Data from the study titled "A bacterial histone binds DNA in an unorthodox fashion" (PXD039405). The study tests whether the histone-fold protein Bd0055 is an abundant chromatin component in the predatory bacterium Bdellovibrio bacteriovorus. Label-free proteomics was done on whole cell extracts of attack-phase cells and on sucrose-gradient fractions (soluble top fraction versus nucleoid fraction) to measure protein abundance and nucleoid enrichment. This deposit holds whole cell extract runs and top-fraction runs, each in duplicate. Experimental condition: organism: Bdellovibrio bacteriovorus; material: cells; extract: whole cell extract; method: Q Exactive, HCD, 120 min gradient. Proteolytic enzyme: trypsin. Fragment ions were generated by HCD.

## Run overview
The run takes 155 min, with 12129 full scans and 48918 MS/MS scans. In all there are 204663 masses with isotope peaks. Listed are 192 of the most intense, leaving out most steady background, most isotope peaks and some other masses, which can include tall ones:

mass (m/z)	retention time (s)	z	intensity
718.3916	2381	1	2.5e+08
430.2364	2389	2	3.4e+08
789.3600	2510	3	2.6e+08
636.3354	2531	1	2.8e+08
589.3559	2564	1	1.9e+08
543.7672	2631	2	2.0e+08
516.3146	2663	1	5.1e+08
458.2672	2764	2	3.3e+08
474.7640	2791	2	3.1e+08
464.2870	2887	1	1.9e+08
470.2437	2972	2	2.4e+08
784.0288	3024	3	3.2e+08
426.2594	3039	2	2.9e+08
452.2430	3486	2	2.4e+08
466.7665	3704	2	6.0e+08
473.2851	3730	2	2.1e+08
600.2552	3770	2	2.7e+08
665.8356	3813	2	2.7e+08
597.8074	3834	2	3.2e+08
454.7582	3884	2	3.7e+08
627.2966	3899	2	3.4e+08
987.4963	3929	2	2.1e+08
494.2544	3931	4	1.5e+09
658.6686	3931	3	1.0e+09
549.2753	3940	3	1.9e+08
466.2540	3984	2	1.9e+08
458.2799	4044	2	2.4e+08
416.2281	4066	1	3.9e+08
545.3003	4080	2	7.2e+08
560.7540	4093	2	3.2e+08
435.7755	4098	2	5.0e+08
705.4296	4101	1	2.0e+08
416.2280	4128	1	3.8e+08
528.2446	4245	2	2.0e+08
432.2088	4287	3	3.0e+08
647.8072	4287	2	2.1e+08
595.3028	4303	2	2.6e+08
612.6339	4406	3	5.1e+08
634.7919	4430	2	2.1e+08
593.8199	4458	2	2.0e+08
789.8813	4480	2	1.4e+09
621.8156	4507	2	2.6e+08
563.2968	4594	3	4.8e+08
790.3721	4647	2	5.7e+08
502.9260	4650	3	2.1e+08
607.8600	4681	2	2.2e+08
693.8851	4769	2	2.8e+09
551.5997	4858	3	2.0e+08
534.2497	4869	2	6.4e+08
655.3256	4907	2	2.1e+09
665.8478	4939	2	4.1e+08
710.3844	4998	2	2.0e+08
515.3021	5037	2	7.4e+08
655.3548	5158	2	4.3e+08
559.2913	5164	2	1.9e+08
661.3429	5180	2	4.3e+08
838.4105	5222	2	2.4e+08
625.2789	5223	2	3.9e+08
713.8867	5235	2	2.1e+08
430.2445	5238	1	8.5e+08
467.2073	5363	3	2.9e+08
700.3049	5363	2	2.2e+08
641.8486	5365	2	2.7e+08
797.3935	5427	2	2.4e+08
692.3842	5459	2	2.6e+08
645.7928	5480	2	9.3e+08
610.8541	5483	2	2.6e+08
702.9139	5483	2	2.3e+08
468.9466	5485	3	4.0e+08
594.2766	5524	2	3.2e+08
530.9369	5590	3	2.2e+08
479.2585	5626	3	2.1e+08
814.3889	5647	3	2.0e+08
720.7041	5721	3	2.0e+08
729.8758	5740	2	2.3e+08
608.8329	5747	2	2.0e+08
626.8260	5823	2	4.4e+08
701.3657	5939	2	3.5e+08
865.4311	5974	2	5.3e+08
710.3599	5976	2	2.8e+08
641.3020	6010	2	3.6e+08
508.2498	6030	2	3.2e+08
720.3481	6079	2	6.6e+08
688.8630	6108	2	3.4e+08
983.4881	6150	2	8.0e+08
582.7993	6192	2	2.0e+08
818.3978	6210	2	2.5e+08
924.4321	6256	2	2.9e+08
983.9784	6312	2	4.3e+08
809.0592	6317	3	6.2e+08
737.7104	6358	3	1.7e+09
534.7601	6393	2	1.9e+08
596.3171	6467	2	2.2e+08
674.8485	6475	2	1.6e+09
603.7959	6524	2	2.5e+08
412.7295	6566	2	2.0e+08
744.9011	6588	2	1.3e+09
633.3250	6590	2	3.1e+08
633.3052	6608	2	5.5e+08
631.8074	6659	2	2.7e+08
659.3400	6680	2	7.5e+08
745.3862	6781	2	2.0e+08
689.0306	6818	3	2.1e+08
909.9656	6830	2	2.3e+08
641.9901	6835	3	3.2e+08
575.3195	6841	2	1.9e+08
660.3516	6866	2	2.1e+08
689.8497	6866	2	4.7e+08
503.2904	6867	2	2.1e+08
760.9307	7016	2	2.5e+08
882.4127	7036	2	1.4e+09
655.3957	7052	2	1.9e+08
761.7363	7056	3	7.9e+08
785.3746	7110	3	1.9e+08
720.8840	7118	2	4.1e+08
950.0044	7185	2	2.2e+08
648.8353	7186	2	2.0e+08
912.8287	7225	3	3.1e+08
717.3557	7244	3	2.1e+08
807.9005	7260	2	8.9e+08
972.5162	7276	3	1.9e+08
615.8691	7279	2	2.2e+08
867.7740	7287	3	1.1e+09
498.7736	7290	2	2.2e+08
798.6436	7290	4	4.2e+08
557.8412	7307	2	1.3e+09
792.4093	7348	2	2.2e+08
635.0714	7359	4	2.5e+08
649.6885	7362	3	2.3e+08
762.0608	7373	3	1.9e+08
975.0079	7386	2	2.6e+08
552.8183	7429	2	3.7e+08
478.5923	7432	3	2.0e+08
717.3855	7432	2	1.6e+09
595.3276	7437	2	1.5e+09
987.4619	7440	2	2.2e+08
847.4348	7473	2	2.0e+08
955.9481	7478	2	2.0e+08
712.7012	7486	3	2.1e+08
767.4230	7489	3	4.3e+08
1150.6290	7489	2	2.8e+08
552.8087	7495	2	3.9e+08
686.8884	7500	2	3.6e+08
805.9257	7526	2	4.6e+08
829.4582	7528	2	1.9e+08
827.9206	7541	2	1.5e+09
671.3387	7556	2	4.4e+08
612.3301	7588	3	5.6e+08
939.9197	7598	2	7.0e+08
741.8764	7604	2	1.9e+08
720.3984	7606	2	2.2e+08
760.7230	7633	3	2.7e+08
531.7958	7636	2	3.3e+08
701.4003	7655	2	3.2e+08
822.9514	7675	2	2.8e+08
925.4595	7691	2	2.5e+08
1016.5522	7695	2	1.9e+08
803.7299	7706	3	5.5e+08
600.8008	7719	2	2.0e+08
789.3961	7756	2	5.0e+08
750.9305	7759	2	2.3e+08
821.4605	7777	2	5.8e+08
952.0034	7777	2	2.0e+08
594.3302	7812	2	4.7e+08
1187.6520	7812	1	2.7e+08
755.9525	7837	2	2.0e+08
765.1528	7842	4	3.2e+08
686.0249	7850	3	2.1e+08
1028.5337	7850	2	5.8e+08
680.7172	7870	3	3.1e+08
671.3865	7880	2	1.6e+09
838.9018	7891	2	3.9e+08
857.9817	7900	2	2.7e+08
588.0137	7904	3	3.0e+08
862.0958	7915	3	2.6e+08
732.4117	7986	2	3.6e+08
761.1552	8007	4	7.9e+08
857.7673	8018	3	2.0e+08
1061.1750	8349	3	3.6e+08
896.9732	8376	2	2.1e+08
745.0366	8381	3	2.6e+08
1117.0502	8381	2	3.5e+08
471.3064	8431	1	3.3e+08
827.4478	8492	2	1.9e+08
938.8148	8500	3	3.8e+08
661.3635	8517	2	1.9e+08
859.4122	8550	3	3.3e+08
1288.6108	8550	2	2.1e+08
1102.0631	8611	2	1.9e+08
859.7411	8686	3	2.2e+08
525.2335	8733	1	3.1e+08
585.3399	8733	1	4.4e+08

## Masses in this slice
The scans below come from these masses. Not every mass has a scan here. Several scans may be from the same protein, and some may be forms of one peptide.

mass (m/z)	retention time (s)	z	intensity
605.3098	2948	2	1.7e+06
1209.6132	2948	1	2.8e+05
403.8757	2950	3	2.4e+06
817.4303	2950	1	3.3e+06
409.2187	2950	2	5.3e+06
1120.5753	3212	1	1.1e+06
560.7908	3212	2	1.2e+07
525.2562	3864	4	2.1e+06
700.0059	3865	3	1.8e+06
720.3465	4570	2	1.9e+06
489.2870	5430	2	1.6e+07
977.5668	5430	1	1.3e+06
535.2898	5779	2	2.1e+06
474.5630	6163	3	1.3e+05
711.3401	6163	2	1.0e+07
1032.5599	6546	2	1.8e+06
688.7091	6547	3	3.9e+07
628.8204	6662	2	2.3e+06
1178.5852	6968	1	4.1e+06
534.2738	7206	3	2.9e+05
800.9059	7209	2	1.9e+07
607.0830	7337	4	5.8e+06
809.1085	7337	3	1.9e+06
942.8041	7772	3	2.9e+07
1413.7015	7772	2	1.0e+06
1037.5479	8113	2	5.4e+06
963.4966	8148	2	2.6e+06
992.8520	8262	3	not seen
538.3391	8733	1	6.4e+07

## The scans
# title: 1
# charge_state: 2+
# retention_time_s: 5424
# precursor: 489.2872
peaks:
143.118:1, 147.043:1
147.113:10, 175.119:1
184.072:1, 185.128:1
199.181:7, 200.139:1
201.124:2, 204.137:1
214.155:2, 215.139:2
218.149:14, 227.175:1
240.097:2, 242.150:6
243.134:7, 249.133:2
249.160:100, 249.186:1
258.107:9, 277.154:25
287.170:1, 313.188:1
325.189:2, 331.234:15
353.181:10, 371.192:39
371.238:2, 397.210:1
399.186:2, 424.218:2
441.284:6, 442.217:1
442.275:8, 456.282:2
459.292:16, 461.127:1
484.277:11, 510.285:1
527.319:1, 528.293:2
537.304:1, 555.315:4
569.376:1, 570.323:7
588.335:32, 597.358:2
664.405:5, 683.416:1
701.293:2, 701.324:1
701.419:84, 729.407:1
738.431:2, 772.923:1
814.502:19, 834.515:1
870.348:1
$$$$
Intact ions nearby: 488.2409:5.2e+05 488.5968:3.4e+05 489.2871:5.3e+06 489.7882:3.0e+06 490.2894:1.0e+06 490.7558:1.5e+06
Peptide: YLIEQLAK
Conf.: confident
Source protein: Glutamine--fructose-6-phosphate aminotransferase [isomerizing] (glmS, Q6MHW0)
Matched peaks:
249.16	a2
701.42	y6
371.19	int. IEQ
588.34	y5
277.15	b2
814.50	y7
459.29	y4
331.23	y3
218.15	y2
484.28	int. LIEQ
147.11	y1
353.18	int. IEQ-H2O
258.11	int. EQ
570.32	y5-H2O
199.18	int. LI-CO
243.13	int. IE
242.15	int. QL
441.28	y4-H2O
240.10	int. EQ-H2O
201.12	y2-NH3
215.14	int. IE-CO
214.16	int. QL-CO
185.13	int. LA
227.18	int. LI
313.19	int. QLA
200.14	y2-H2O

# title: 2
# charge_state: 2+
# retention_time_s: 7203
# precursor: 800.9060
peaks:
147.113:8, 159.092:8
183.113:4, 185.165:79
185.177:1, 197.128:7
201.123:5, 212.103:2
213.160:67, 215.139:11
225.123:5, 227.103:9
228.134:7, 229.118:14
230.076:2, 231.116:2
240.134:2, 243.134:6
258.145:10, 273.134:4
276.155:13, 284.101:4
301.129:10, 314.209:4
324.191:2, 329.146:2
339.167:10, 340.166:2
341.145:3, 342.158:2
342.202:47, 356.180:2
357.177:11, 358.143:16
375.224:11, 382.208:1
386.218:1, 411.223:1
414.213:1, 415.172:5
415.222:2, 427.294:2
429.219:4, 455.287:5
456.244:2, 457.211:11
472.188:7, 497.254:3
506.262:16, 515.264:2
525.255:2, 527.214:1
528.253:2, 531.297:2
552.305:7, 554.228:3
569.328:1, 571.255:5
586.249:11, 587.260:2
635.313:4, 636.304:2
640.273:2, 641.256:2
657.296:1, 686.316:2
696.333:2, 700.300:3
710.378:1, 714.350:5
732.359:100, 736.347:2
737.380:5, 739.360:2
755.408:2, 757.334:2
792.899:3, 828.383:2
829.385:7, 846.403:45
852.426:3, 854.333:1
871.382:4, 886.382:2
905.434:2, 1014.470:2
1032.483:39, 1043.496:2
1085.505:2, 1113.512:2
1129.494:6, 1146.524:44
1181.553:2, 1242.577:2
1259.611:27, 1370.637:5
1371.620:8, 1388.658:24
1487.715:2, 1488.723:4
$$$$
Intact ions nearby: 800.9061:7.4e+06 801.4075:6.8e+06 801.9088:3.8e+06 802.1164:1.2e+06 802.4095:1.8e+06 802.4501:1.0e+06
Peptide: IVELNWNPEMVEK
Conf.: confident
Source protein: Glutamine--fructose-6-phosphate aminotransferase [isomerizing] (glmS, Q6MHW0)
Matched peaks:
732.36	y6
185.17	a2
213.16	b2
342.20	b3
846.40	y7
1146.52	y9
1032.48	y8
1259.61	y10
1388.66	y11
506.26	y4
358.14	int. PEM
229.12	int. VE
276.16	y2
375.22	y3
357.18	int. ELN
215.14	int. EL-CO
457.21	int. PEMV
301.13	int. NW
339.17	int. ELN-H2O
258.15	y2-H2O
227.10	int. PE
147.11	y1
1371.62	y11-NH3
159.09	immonium W
228.13	int. LN
472.19	int. NPEM
552.31	b5-NH3
1129.49	y9-NH3
243.13	int. EL
455.29	b4
415.17	int. NWN
714.35	y6-H2O
225.12	int. EL-H2O
1370.64	y11-H2O
201.12	int. VE-CO
273.13	int. NW-CO
635.31	y5
314.21	a3
341.15	int. NPE
852.43	b7-NH3
456.24	int. VELN
755.41	b6
212.10	int. NP
427.29	a4
1487.72	y12
686.32	y11-NH3²⁺
1242.58	y10-NH3
1014.47	y8-H2O
528.25	int. LNWN
324.19	b3-H2O
231.12	int. MV
569.33	b5
414.21	int. LNW

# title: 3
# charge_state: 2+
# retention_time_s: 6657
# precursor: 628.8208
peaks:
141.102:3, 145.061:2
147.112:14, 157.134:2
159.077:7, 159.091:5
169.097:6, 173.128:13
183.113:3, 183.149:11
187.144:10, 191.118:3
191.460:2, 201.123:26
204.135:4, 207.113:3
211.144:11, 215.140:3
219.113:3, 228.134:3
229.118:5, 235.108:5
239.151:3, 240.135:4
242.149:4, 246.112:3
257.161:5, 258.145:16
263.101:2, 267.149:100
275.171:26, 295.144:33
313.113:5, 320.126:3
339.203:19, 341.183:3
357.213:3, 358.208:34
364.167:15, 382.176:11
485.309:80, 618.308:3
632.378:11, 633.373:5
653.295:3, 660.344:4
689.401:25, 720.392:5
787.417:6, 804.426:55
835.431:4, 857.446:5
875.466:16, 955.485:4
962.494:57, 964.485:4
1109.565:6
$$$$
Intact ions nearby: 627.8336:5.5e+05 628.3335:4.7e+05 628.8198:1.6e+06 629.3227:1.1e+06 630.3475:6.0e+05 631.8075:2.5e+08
Peptide: FFSAN[+0.9840]GFPIQK
Conf.: confident
Source protein: Glutamine--fructose-6-phosphate aminotransferase [isomerizing] (glmS, Q6MHW0)
Matched peaks:
267.15	a2
485.31	y4
962.49	y9
804.43	y7
295.14	b2
275.17	y2
689.40	y6
339.20	int. PIQ
875.47	y8
258.15	y2-NH3
364.17	b3-H2O
147.11	y1
382.18	b3
632.38	y5
183.15	int. PI-CO
211.14	int. PI
159.08	int. SA
1109.57	y10
257.16	y2-H2O
235.11	int. FS
242.15	int. IQ
207.11	int. FS-CO
320.13	int. N[+0.9840]GF

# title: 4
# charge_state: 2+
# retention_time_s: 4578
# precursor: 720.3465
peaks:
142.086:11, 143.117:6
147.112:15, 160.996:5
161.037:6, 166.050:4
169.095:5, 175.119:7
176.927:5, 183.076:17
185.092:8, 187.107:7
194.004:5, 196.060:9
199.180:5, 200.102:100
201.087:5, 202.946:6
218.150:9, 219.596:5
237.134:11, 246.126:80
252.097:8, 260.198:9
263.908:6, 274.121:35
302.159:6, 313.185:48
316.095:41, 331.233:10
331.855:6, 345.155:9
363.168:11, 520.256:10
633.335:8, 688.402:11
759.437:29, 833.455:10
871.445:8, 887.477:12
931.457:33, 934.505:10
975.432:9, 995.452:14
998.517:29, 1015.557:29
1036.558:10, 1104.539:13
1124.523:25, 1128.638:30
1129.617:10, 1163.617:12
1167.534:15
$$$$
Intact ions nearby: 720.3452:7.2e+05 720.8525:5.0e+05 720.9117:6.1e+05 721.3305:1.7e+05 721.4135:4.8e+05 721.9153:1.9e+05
Peptide: EM[+15.9949]GATTLSIC[+57.0215]NVK
Conf.: probable
Source protein: Glutamine--fructose-6-phosphate aminotransferase [isomerizing] (glmS, Q6MHW0)
Matched peaks:
316.10	b3-H2O
147.11	y1
1163.62	y11
520.26	y4
934.51	y8
833.46	y7
633.34	y5
Apparently also in the isolation window: AQIIQQAGNSVLAK (2+, m/z 720.91): b2 200.10, y2 218.15, b3 313.19, y3 331.23, y7 688.40, y8 759.44, y10 1015.56, y11 1128.64

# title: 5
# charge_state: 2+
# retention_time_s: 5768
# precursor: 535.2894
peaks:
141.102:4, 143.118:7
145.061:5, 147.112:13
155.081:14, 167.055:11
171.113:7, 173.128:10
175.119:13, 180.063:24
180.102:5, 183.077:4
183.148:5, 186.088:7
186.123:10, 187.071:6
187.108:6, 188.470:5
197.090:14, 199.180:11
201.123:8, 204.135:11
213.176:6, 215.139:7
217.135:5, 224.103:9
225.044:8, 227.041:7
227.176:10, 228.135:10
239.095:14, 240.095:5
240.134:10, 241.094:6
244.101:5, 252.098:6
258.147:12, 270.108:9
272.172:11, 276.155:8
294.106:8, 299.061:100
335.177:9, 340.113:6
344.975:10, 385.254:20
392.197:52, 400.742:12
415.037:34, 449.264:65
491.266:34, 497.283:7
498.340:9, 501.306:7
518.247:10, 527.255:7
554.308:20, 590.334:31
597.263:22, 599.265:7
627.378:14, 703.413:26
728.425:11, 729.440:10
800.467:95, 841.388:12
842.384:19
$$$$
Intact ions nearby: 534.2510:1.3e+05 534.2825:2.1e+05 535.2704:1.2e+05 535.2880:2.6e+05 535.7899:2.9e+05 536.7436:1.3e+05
Peptide: DGPPLVVGMGK
Conf.: confident
Source protein: Glutamine--fructose-6-phosphate aminotransferase [isomerizing] (glmS, Q6MHW0)
Matched peaks:
800.47	y8
449.26	y9²⁺
392.20	y4
491.27	y5
590.33	y6
703.41	y7
147.11	y1
400.74	y8²⁺
204.14	y2
186.12	y2-H2O
270.11	b3
335.18	y3
187.11	y2-NH3
252.10	b3-H2O
145.06	a2

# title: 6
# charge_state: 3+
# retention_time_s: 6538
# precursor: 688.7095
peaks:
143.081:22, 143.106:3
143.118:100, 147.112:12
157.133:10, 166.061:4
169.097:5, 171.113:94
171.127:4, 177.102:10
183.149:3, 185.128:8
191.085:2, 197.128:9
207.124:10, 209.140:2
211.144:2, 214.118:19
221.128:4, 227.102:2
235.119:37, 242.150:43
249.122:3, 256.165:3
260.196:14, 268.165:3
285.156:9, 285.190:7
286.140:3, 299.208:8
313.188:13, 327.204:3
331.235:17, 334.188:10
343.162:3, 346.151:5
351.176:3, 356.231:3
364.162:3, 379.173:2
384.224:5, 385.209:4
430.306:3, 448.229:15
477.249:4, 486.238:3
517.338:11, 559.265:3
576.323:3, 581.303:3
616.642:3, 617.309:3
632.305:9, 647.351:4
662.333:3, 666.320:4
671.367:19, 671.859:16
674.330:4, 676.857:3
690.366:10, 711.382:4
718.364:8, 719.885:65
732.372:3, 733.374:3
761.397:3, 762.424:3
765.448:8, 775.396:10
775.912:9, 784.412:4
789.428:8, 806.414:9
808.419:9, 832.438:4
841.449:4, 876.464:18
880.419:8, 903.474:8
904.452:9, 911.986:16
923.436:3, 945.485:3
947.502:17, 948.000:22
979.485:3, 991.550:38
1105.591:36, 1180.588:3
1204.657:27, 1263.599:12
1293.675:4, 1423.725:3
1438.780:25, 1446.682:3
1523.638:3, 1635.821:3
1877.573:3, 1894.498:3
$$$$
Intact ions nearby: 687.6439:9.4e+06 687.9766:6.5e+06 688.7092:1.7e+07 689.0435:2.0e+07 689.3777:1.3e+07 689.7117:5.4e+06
Peptide: AVAAAIEPHVNPETFSVALK
Conf.: confident
Source protein: Glutamine--fructose-6-phosphate aminotransferase [isomerizing] (glmS, Q6MHW0)
Matched peaks:
143.12	a2
171.11	b2
719.89	y13²⁺
242.15	b3
991.55	y9
235.12	int. PH
1105.59	y10
1204.66	y11
1438.78	y13
143.08	int. AA
948.00	y18²⁺+i
214.12	int. VN
671.37	y12²⁺
876.46	y16²⁺
947.50	y18²⁺
331.24	y3
911.99	y17²⁺
448.23	int. PHVN
260.20	y2
313.19	b4
147.11	y1
517.34	y5
157.13	int. AI-CO
775.40	y14-H2O²⁺
334.19	int. PHV
207.12	int. PH-CO
903.47	y17-NH3²⁺
765.45	y7
185.13	int. AI
285.19	a4
346.15	int. EPH-H2O
384.22	b5
674.33	int. PHVNPE
221.13	int. TF-CO
784.41	y14²⁺
711.38	y13-NH3²⁺
477.25	int. IEPH
385.21	int. AAIE
832.44	y15-NH3²⁺
356.23	a5
430.31	y4
256.17	int. AAI
327.20	int. AAAI
364.16	int. EPH
351.18	int. HVN
249.12	int. TF
227.10	int. EP

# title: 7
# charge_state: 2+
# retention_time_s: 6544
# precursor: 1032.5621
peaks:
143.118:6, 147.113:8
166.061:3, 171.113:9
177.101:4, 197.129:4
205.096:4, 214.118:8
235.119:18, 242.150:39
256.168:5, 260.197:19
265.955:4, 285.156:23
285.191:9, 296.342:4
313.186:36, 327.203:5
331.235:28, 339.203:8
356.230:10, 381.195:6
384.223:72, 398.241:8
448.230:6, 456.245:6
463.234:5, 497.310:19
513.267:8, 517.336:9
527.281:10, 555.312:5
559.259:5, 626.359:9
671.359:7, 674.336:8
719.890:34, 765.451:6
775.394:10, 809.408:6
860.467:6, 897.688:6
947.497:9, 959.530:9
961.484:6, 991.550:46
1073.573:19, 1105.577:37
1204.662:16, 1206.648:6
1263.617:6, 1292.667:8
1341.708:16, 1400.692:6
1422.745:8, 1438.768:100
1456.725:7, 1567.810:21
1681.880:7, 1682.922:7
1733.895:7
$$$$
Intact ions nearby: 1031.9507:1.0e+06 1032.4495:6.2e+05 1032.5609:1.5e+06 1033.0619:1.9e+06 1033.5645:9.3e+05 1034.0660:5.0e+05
Same neutral mass as scan 6, in a different charge state and at about the same time. Shared peaks include scan 6's y7, y9, y10, y11, y12²⁺, y13, y13²⁺ and y18²⁺.
Peptide: AVAAAIEPHVNPETFSVALK
Conf.: confident
Source protein: Glutamine--fructose-6-phosphate aminotransferase [isomerizing] (glmS, Q6MHW0)
Matched peaks:
1438.77	y13
384.22	b5
991.55	y9
242.15	b3
1105.58	y10
313.19	b4
719.89	y13²⁺
331.24	y3
1567.81	y14
260.20	y2
497.31	b6
1073.57	b11
235.12	int. PH
1341.71	y12
1204.66	y11
775.39	y14-H2O²⁺
356.23	a5
171.11	b2
626.36	b7
959.53	b10
285.19	a4
947.50	y18²⁺
517.34	y5
214.12	int. VN
147.11	y1
671.36	y12²⁺
1733.90	b17
143.12	a2
860.47	b9
1400.69	b14
809.41	b16-NH3²⁺
448.23	int. PHVN
765.45	y7
327.20	int. AAAI

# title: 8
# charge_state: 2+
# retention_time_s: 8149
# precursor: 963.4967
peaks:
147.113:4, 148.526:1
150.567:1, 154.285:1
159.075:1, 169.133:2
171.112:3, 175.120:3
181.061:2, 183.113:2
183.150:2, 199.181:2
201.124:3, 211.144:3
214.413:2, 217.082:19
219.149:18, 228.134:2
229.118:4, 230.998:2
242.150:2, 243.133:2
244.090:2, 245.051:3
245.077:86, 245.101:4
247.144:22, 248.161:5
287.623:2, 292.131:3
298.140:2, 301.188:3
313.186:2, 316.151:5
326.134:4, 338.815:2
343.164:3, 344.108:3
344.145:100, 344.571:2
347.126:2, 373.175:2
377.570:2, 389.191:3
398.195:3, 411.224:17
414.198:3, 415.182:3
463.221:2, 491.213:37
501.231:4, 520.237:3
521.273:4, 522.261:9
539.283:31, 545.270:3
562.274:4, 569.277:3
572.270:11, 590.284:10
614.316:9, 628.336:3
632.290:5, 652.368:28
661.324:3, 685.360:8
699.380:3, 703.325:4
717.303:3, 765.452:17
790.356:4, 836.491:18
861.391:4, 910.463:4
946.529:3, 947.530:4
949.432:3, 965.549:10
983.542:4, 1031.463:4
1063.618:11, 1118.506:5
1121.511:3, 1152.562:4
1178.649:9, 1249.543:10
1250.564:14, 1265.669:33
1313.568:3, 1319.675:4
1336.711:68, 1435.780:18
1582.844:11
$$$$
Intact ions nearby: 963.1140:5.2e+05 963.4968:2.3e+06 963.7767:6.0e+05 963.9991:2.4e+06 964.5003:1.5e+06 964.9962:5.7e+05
Peptide: DEVFVASDVQALIQYTK
Conf.: confident
Source protein: Glutamine--fructose-6-phosphate aminotransferase [isomerizing] (glmS, Q6MHW0)
Matched peaks:
344.15	b3
245.08	b2
1336.71	y12
491.21	b4
1265.67	y11
539.28	y4
652.37	y5
247.14	int. VF
217.08	a2
1435.78	y13
836.49	y7
219.15	int. VF-CO
765.45	y6
411.22	y3
1063.62	y9
1582.84	y14
572.27	b5-H2O
590.28	b5
522.26	y4-NH3
1178.65	y10
316.15	a3
248.16	y2
326.13	b3-H2O
521.27	y4-H2O
1319.68	y12-NH3
147.11	y1
229.12	int. EV
661.32	b6
171.11	int. VA
946.53	y8-H2O
292.13	int. QY
343.16	int. DVQ
414.20	int. DVQA
201.12	int. EV-CO
463.22	a4
373.18	int. VASD
242.15	int. IQ
313.19	int. QAL
228.13	int. VQ
159.08	int. AS

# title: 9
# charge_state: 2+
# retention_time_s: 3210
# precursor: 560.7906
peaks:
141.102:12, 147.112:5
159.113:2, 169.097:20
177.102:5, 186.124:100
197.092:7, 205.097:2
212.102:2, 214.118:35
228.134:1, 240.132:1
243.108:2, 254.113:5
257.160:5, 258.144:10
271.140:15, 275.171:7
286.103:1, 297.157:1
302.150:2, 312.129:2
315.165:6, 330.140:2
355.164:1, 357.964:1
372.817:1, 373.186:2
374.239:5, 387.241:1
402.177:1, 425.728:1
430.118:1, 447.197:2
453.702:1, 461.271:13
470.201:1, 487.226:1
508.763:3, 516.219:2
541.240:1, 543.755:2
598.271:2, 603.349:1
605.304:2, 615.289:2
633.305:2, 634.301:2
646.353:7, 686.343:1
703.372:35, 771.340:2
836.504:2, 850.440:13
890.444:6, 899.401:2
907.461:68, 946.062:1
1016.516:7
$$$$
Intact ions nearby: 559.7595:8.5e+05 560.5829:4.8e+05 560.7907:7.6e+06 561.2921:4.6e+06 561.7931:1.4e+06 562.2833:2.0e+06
Peptide: NVGFGGQSVQK
Conf.: confident
Source protein: Glutamine--fructose-6-phosphate aminotransferase [isomerizing] (glmS, Q6MHW0)
Matched peaks:
186.12	a2
907.46	y9
214.12	b2
703.37	y7
271.14	b3
461.27	y4
850.44	y8
258.14	y2-NH3
197.09	b2-NH3
275.17	y2
646.35	y6
315.17	y6-NH3²⁺
147.11	y1
177.10	int. GF-CO
257.16	y2-H2O
374.24	y3
254.11	b3-NH3
243.11	int. GGQ
205.10	int. GF
330.14	int. GGQS
686.34	y7-NH3
425.73	y8²⁺
228.13	int. VQ

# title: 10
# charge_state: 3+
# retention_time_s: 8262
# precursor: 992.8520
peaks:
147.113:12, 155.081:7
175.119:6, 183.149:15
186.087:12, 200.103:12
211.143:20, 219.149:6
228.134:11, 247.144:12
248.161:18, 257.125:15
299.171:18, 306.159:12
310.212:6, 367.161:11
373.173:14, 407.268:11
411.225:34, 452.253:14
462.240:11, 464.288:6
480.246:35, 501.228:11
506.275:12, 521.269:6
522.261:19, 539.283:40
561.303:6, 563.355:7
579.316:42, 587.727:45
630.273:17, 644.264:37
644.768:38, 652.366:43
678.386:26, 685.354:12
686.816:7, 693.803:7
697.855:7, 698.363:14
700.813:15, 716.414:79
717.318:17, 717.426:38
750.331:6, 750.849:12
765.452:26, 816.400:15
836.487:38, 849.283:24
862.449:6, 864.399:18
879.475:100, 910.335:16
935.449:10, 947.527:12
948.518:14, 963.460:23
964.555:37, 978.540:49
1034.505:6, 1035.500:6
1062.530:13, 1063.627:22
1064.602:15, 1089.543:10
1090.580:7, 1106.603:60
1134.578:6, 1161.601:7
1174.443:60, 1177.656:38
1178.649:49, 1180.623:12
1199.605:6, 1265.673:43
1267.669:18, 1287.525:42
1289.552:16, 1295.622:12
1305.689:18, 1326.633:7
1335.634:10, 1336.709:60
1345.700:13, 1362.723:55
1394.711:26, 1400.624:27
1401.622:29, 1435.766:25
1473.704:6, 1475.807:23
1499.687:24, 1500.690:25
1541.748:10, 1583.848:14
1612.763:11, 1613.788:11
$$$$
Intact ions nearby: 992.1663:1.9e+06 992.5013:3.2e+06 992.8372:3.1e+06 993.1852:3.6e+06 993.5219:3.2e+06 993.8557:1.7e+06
Compared with scan 8, this peptide measures about 1050.56 Da heavier. Shared peaks include scan 8's y5, y6, y7, y9, y10, y11, y12 and y13. Shifted by that mass: that scan's b2 to 1295.62 (b13 here), b3 to 1394.71 (b14 here), b4 to 1541.75 (b15 here).
Peptide: DGPPLVVGMGKDEVFVASDVQALIQYTK
Conf.: confident
Source protein: Glutamine--fructose-6-phosphate aminotransferase [isomerizing] (glmS, Q6MHW0)
Matched peaks:
1336.71	y12
1178.65	y10
652.37	y5
1265.67	y11
579.32	b6
539.28	y4
836.49	y7
964.56	y8
480.25	b5
411.23	y3
678.39	b7
765.45	y6
1394.71	b14
1435.77	y13
1063.63	y9
522.26	y4-NH3
248.16	y2
299.17	int. VQA
1305.69	y24²⁺
373.17	int. KDE
452.25	a5
1062.53	b21-NH3²⁺
1345.70	y25-NH3²⁺
947.53	y8-NH3
1295.62	b13
147.11	y1
462.24	b5-H2O
407.27	int. PPLV
367.16	b4
1541.75	b15
697.86	b14²⁺
563.36	int. PPLVVG
1161.60	y10-NH3
310.21	int. PLV
561.30	b6-H2O
1199.61	y22²⁺
521.27	y4-H2O

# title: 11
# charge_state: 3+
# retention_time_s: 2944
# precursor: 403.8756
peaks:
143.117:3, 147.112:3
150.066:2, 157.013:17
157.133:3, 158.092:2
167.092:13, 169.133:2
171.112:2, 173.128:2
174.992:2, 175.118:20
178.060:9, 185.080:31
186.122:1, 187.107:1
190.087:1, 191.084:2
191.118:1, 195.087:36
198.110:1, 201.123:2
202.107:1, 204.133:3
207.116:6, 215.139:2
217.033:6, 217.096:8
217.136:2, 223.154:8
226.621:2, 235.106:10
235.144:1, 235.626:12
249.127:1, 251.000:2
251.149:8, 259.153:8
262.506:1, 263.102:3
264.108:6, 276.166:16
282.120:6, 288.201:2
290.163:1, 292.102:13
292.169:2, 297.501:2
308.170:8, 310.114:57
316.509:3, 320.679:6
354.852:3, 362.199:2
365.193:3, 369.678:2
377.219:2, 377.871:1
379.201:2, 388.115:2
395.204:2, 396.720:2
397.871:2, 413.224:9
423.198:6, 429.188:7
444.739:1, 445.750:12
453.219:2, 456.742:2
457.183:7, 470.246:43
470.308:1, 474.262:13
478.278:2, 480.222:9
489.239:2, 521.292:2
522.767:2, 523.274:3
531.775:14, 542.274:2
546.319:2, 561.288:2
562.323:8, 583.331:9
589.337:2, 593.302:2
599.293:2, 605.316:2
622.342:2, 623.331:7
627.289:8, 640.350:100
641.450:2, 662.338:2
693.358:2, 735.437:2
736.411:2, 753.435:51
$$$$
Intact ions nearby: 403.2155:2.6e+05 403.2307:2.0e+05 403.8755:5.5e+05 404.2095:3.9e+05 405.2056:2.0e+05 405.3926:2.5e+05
Peptide: FDGHIGIGHTR
Conf.: confident
Source protein: Glutamine--fructose-6-phosphate aminotransferase [isomerizing] (glmS, Q6MHW0)
Matched peaks:
640.35	y6
310.11	int. DGH
753.44	y7
470.25	y4
195.09	int. GH
175.12	y1
276.17	y2
531.78	y10²⁺
167.09	int. GH-CO
474.26	y9²⁺
235.63	y4²⁺
445.75	y8²⁺
235.11	a2
413.22	y3
583.33	y5
251.15	int. HI
627.29	b6
223.15	int. HI-CO
308.17	int. GHI
623.33	y6-NH3
457.18	b4
429.19	a4
320.68	y6²⁺
207.12	y3²⁺
423.20	int. DGHI
316.51	y9³⁺
263.10	b2
143.12	int. IG-CO
365.19	int. GHIG
523.27	y10-H2O²⁺+i
354.85	y10³⁺
171.11	int. IG
522.77	y10-H2O²⁺
297.50	y8³⁺
158.09	y1-NH3
622.34	y6-H2O
226.62	y4-H2O²⁺
736.41	y7-NH3
453.22	y4-NH3
377.22	y7²⁺
292.17	y5²⁺
599.29	a6
397.87	precursor-H2O³⁺
198.11	y3-H2O²⁺

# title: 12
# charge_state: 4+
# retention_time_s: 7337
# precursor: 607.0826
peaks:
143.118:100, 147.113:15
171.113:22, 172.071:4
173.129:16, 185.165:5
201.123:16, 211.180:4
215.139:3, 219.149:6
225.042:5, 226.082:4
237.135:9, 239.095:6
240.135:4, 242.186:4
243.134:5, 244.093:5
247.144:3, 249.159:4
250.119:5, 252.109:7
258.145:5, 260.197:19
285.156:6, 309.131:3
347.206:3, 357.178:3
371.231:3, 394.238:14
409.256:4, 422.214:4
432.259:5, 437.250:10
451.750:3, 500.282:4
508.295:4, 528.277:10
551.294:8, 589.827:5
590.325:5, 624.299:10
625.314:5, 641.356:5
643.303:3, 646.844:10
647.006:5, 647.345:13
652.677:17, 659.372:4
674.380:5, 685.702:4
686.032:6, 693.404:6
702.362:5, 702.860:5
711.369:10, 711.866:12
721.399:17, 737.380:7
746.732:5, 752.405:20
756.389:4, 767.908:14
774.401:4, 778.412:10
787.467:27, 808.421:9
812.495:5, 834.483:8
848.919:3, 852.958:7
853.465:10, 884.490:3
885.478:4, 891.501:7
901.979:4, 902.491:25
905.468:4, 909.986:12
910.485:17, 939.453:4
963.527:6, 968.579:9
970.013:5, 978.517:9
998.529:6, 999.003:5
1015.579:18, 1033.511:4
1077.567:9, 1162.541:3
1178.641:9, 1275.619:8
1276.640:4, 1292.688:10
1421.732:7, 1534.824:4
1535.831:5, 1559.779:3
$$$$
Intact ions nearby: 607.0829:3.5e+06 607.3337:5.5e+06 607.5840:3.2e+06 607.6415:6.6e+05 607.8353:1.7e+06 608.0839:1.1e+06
Peptide: GISLVHNGIIENYLDIREELK
Conf.: confident
Source protein: Glutamine--fructose-6-phosphate aminotransferase [isomerizing] (glmS, Q6MHW0)
Matched peaks:
143.12	a2
787.47	y6
902.49	y7
171.11	b2
752.41	y19³⁺
260.20	y2
1015.58	y8
652.68	y16³⁺
910.49	y15²⁺+i
721.40	b7
201.12	int. IS
173.13	int. IS-CO
147.11	y1
394.24	y6²⁺
767.91	y12²⁺
647.35	y10²⁺+i
909.99	y15²⁺
711.87	y11²⁺+i
711.37	y11²⁺
437.25	b9-H2O²⁺
646.84	y10²⁺
1292.69	y10
778.41	b8
528.28	int. IREE
853.47	y14²⁺+i
237.14	int. VH
978.52	y16²⁺
1178.64	y9
852.96	y14²⁺
1421.73	y11
252.11	int. HN
891.50	b9
693.40	a7
285.16	int. NGI
686.03	y17³⁺+i
674.38	y5
590.33	y9²⁺+i
1535.83	y12+i
970.01	y16-NH3²⁺
702.86	y11-NH3²⁺
243.13	int. IE
244.09	int. EN
702.36	y11-H2O²⁺
589.83	y9²⁺
258.15	b3
240.14	b3-H2O
1534.82	y12
422.21	int. HNGI
685.70	y17³⁺
172.07	int. NG
508.30	y8²⁺
242.19	y2-H2O
885.48	y7-NH3
226.08	int. EN-H2O
357.18	int. IEN
451.75	y7²⁺
215.14	int. IE-CO
884.49	y7-H2O
371.23	b4
309.13	int. HNG

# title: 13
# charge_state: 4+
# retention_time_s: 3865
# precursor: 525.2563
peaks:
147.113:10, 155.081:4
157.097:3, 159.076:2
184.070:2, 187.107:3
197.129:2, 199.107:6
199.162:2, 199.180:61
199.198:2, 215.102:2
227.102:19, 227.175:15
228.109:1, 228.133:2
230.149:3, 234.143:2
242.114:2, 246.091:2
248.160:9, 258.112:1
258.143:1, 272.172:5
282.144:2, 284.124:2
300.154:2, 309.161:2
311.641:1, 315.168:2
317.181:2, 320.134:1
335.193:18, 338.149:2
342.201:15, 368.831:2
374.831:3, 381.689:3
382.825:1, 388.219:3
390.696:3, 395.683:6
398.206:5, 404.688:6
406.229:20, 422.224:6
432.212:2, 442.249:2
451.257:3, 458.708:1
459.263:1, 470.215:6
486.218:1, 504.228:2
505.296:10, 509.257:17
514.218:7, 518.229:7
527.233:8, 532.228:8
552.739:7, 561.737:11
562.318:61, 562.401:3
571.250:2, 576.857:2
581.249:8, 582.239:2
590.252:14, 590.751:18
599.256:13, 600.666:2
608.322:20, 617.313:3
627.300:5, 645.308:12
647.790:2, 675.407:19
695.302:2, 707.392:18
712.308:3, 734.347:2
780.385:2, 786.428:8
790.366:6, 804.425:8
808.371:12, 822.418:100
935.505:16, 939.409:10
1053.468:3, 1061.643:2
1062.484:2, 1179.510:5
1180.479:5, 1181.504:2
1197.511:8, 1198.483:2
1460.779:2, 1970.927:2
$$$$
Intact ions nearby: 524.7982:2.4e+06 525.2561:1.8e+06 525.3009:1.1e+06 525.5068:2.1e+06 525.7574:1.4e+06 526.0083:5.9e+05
Peptide: EAHGHLYMNSGPEIGVASTK
Conf.: confident
Source protein: Glutamine--fructose-6-phosphate aminotransferase [isomerizing] (glmS, Q6MHW0)
Matched peaks:
562.32	y6
406.23	y4
227.10	int. PE
675.41	y7
335.19	y3
590.75	b11-NH3²⁺
590.25	b11-H2O²⁺
599.26	b11²⁺
808.37	b7
645.31	b6
561.74	b10-H2O²⁺
939.41	b8
147.11	y1
505.30	y5
248.16	y2
527.23	b9²⁺
1197.51	b11
786.43	y8-H2O
532.23	b5
514.22	b5-H2O
518.23	b9-H2O²⁺
470.22	b8²⁺
790.37	b7-H2O
199.11	int. PE-CO
395.68	b7-H2O²⁺
404.69	b7²⁺
627.30	b6-H2O
1179.51	b11-H2O
1180.48	b11-NH3
155.08	int. GP
230.15	y2-H2O
388.22	y4-H2O
617.31	a6
157.10	int. GV
451.26	y9²⁺
1053.47	b9
712.31	b13²⁺
228.13	int. GVA
284.12	int. GPE
647.79	b12²⁺
315.17	int. GVAS
282.14	int. EIG-H2O
159.08	int. AS
504.23	a5
246.09	int. MN
442.25	y9-H2O²⁺
242.11	int. SGP
317.18	y3-H2O
300.15	int. EIG
338.15	b3
320.13	b3-H2O
258.14	int. VAS

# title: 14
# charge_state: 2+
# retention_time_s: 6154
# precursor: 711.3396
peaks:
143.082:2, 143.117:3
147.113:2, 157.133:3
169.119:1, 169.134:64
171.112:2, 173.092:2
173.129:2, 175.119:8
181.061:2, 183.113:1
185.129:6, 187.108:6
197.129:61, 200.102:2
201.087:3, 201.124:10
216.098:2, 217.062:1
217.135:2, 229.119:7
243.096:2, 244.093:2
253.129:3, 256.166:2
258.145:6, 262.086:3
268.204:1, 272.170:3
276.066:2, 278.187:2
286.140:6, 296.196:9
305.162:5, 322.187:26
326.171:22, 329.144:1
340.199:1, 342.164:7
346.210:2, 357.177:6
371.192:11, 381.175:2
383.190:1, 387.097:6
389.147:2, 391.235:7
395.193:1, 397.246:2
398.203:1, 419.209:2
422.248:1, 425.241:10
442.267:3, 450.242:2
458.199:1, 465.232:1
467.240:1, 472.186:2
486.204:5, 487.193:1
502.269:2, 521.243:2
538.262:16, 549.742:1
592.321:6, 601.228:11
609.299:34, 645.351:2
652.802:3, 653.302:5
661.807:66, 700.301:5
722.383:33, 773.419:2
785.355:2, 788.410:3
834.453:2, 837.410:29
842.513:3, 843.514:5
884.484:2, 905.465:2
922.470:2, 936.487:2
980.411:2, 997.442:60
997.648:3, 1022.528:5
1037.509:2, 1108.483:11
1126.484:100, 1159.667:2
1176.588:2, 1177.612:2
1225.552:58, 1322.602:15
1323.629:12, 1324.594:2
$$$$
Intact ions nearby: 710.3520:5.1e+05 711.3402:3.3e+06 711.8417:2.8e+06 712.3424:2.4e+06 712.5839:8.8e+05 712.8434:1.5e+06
Peptide: VPVEC[+57.0215]DIASEFR
Conf.: confident
Source protein: Glutamine--fructose-6-phosphate aminotransferase [isomerizing] (glmS, Q6MHW0)
Matched peaks:
1126.48	y9
661.81	y11²⁺
169.13	a2
197.13	b2
997.44	y8
1225.55	y10
609.30	y5
722.38	y6
837.41	y7
322.19	y2
326.17	int. PVE
538.26	y4
1322.60	y11
601.23	int. PVEC[+57.0215]D
1108.48	y9-H2O
201.12	int. VE-CO
425.24	b4
296.20	b3
175.12	y1
229.12	int. VE
185.13	int. IA
700.30	b6
486.20	int. PVEC[+57.0215]
305.16	y2-NH3
157.13	int. IA-CO
652.80	y11-H2O²⁺
397.25	a4
980.41	y8-NH3
278.19	b3-H2O
419.21	y7²⁺
389.15	int. VEC[+57.0215]
276.07	int. C[+57.0215]D
268.20	a3

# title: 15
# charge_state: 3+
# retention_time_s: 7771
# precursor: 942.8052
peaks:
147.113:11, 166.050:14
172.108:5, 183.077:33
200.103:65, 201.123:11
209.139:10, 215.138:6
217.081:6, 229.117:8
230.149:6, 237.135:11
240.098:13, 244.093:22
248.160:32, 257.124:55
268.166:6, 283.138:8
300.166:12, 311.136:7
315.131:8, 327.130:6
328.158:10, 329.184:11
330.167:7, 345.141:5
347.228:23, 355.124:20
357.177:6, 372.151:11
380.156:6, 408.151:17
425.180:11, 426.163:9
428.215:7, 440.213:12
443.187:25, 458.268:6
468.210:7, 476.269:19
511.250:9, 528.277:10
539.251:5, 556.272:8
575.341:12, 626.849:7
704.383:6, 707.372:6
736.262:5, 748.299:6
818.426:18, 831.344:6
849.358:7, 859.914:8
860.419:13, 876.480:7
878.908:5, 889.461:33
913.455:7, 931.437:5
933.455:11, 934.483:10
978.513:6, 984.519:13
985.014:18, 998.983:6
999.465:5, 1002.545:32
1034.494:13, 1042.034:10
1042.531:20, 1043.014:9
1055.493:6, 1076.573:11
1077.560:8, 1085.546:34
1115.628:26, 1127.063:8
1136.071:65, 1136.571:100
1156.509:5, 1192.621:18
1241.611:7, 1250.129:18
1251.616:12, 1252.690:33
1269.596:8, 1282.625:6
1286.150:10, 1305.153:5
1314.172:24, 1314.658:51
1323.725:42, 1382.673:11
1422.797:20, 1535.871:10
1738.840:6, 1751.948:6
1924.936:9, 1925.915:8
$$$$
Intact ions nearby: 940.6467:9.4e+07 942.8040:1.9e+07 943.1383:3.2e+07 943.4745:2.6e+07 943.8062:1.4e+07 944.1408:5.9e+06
Peptide: AQGADITSDTDSELVAHLIANEVEVTK
Conf.: confident
Source protein: Glutamine--fructose-6-phosphate aminotransferase [isomerizing] (glmS, Q6MHW0)
Matched peaks:
1136.57	y21²⁺+i
1136.07	y21²⁺
200.10	b2
257.12	b3
1323.73	y12
1085.55	y20²⁺
1252.69	y11
183.08	b2-NH3
889.46	y8
1002.55	y9
248.16	y2
1115.63	y10
443.19	b5
347.23	y3
244.09	int. NE
1042.53	y19²⁺+i
1422.80	y13
476.27	y4
1192.62	y22²⁺
818.43	y7
1250.13	y23²⁺
985.01	y18²⁺+i
240.10	b3-NH3
984.52	y18²⁺
300.17	a4
575.34	y5
372.15	int. QGAD
201.12	int. VT
425.18	b5-H2O
147.11	y1
1535.87	y14
328.16	b4
528.28	a6
1042.03	y19²⁺
426.16	b5-NH3
229.12	int. DI
315.13	int. ANE
1127.06	y21-H2O²⁺
556.27	b6
330.17	int. DIT
876.48	y16²⁺
1241.61	y23-NH3²⁺
428.22	int. IANE
311.14	b4-NH3
626.85	y11²⁺
217.08	int. DT
357.18	int. GADI
215.14	int. IT
1751.95	y16
230.15	y2-H2O
704.38	y6
172.11	a2
539.25	b6-NH3
1305.15	y25-H2O²⁺

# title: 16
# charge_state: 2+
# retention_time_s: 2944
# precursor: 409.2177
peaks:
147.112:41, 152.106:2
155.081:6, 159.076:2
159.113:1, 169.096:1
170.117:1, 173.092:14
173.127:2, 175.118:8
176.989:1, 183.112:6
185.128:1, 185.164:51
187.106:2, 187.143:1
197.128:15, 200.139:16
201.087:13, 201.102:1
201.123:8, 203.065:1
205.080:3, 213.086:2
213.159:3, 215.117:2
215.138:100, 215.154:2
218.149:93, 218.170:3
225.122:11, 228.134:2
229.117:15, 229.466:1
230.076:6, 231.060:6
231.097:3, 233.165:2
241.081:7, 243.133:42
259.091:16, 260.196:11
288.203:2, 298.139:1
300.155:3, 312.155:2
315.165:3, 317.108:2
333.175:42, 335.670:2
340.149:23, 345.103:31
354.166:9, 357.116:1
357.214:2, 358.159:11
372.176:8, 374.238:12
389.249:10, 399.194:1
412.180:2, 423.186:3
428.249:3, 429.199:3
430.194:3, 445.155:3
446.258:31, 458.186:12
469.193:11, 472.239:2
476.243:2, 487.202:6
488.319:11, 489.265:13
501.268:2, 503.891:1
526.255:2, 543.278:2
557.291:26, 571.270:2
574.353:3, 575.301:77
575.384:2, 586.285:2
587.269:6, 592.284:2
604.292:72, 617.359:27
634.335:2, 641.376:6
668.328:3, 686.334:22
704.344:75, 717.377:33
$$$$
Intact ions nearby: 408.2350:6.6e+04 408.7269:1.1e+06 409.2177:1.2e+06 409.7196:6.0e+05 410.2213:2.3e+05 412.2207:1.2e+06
Peptide: LEELDAK
Conf.: confident
Source protein: Glutamine--fructose-6-phosphate aminotransferase [isomerizing] (glmS, Q6MHW0)
Matched peaks:
215.14	a2
218.15	y2
575.30	y5
704.34	y6
243.13	b2
333.18	y3
147.11	y1
446.26	y4
557.29	y5-H2O
340.15	int. ELD-H2O
686.33	y6-H2O
200.14	y2-H2O
259.09	int. EE
229.12	int. LD
225.12	b2-H2O
358.16	int. ELD
354.17	b3-H2O
372.18	b3
201.12	y2-NH3
241.08	int. EE-H2O
487.20	int. EELD
315.17	y3-H2O
231.10	int. EE-CO
300.16	int. LDA
429.20	int. ELDA
428.25	y4-H2O
215.12	y4-NH3²⁺

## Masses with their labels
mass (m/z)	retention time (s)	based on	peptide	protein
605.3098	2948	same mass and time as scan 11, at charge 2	FDGHIGIGHTR	glmS
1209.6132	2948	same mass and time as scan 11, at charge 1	FDGHIGIGHTR	glmS
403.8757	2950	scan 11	FDGHIGIGHTR	glmS
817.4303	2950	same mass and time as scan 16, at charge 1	LEELDAK	glmS
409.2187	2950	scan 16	LEELDAK	glmS
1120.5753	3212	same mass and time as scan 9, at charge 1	NVGFGGQSVQK	glmS
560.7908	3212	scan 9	NVGFGGQSVQK	glmS
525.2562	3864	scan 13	EAHGHLYMNSGPEIGVASTK	glmS
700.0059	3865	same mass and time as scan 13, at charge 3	EAHGHLYMNSGPEIGVASTK	glmS
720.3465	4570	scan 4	EM[+15.9949]GATTLSIC[+57.0215]NVK	glmS
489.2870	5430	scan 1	YLIEQLAK	glmS
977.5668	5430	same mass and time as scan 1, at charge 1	YLIEQLAK	glmS
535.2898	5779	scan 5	DGPPLVVGMGK	glmS
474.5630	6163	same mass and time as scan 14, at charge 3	VPVEC[+57.0215]DIASEFR	glmS
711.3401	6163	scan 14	VPVEC[+57.0215]DIASEFR	glmS
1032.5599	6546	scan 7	AVAAAIEPHVNPETFSVALK	glmS
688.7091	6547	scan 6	AVAAAIEPHVNPETFSVALK	glmS
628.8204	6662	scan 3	FFSAN[+0.9840]GFPIQK	glmS
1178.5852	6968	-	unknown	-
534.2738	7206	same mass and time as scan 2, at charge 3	IVELNWNPEMVEK	glmS
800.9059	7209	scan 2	IVELNWNPEMVEK	glmS
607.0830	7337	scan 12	GISLVHNGIIENYLDIREELK	glmS
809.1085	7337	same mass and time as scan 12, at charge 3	GISLVHNGIIENYLDIREELK	glmS
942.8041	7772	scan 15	AQGADITSDTDSELVAHLIANEVEVTK	glmS
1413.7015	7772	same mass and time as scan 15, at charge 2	AQGADITSDTDSELVAHLIANEVEVTK	glmS
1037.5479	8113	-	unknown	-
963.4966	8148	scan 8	DEVFVASDVQALIQYTK	glmS
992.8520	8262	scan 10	DGPPLVVGMGKDEVFVASDVQALIQYTK	glmS
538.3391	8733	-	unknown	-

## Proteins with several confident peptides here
- Scans 1, 2, 3, 4, 5, 6, 7, 8, 9, 10, 11, 12, 13, 14, 15 and 16: 15 peptides of Glutamine--fructose-6-phosphate aminotransferase [isomerizing] (glmS, Q6MHW0). These scans cover residues 63-73, 92-139, 174-201, 221-231, 233-245, 262-299, 332-351, 384-396 and 403-422 of its 628 residues.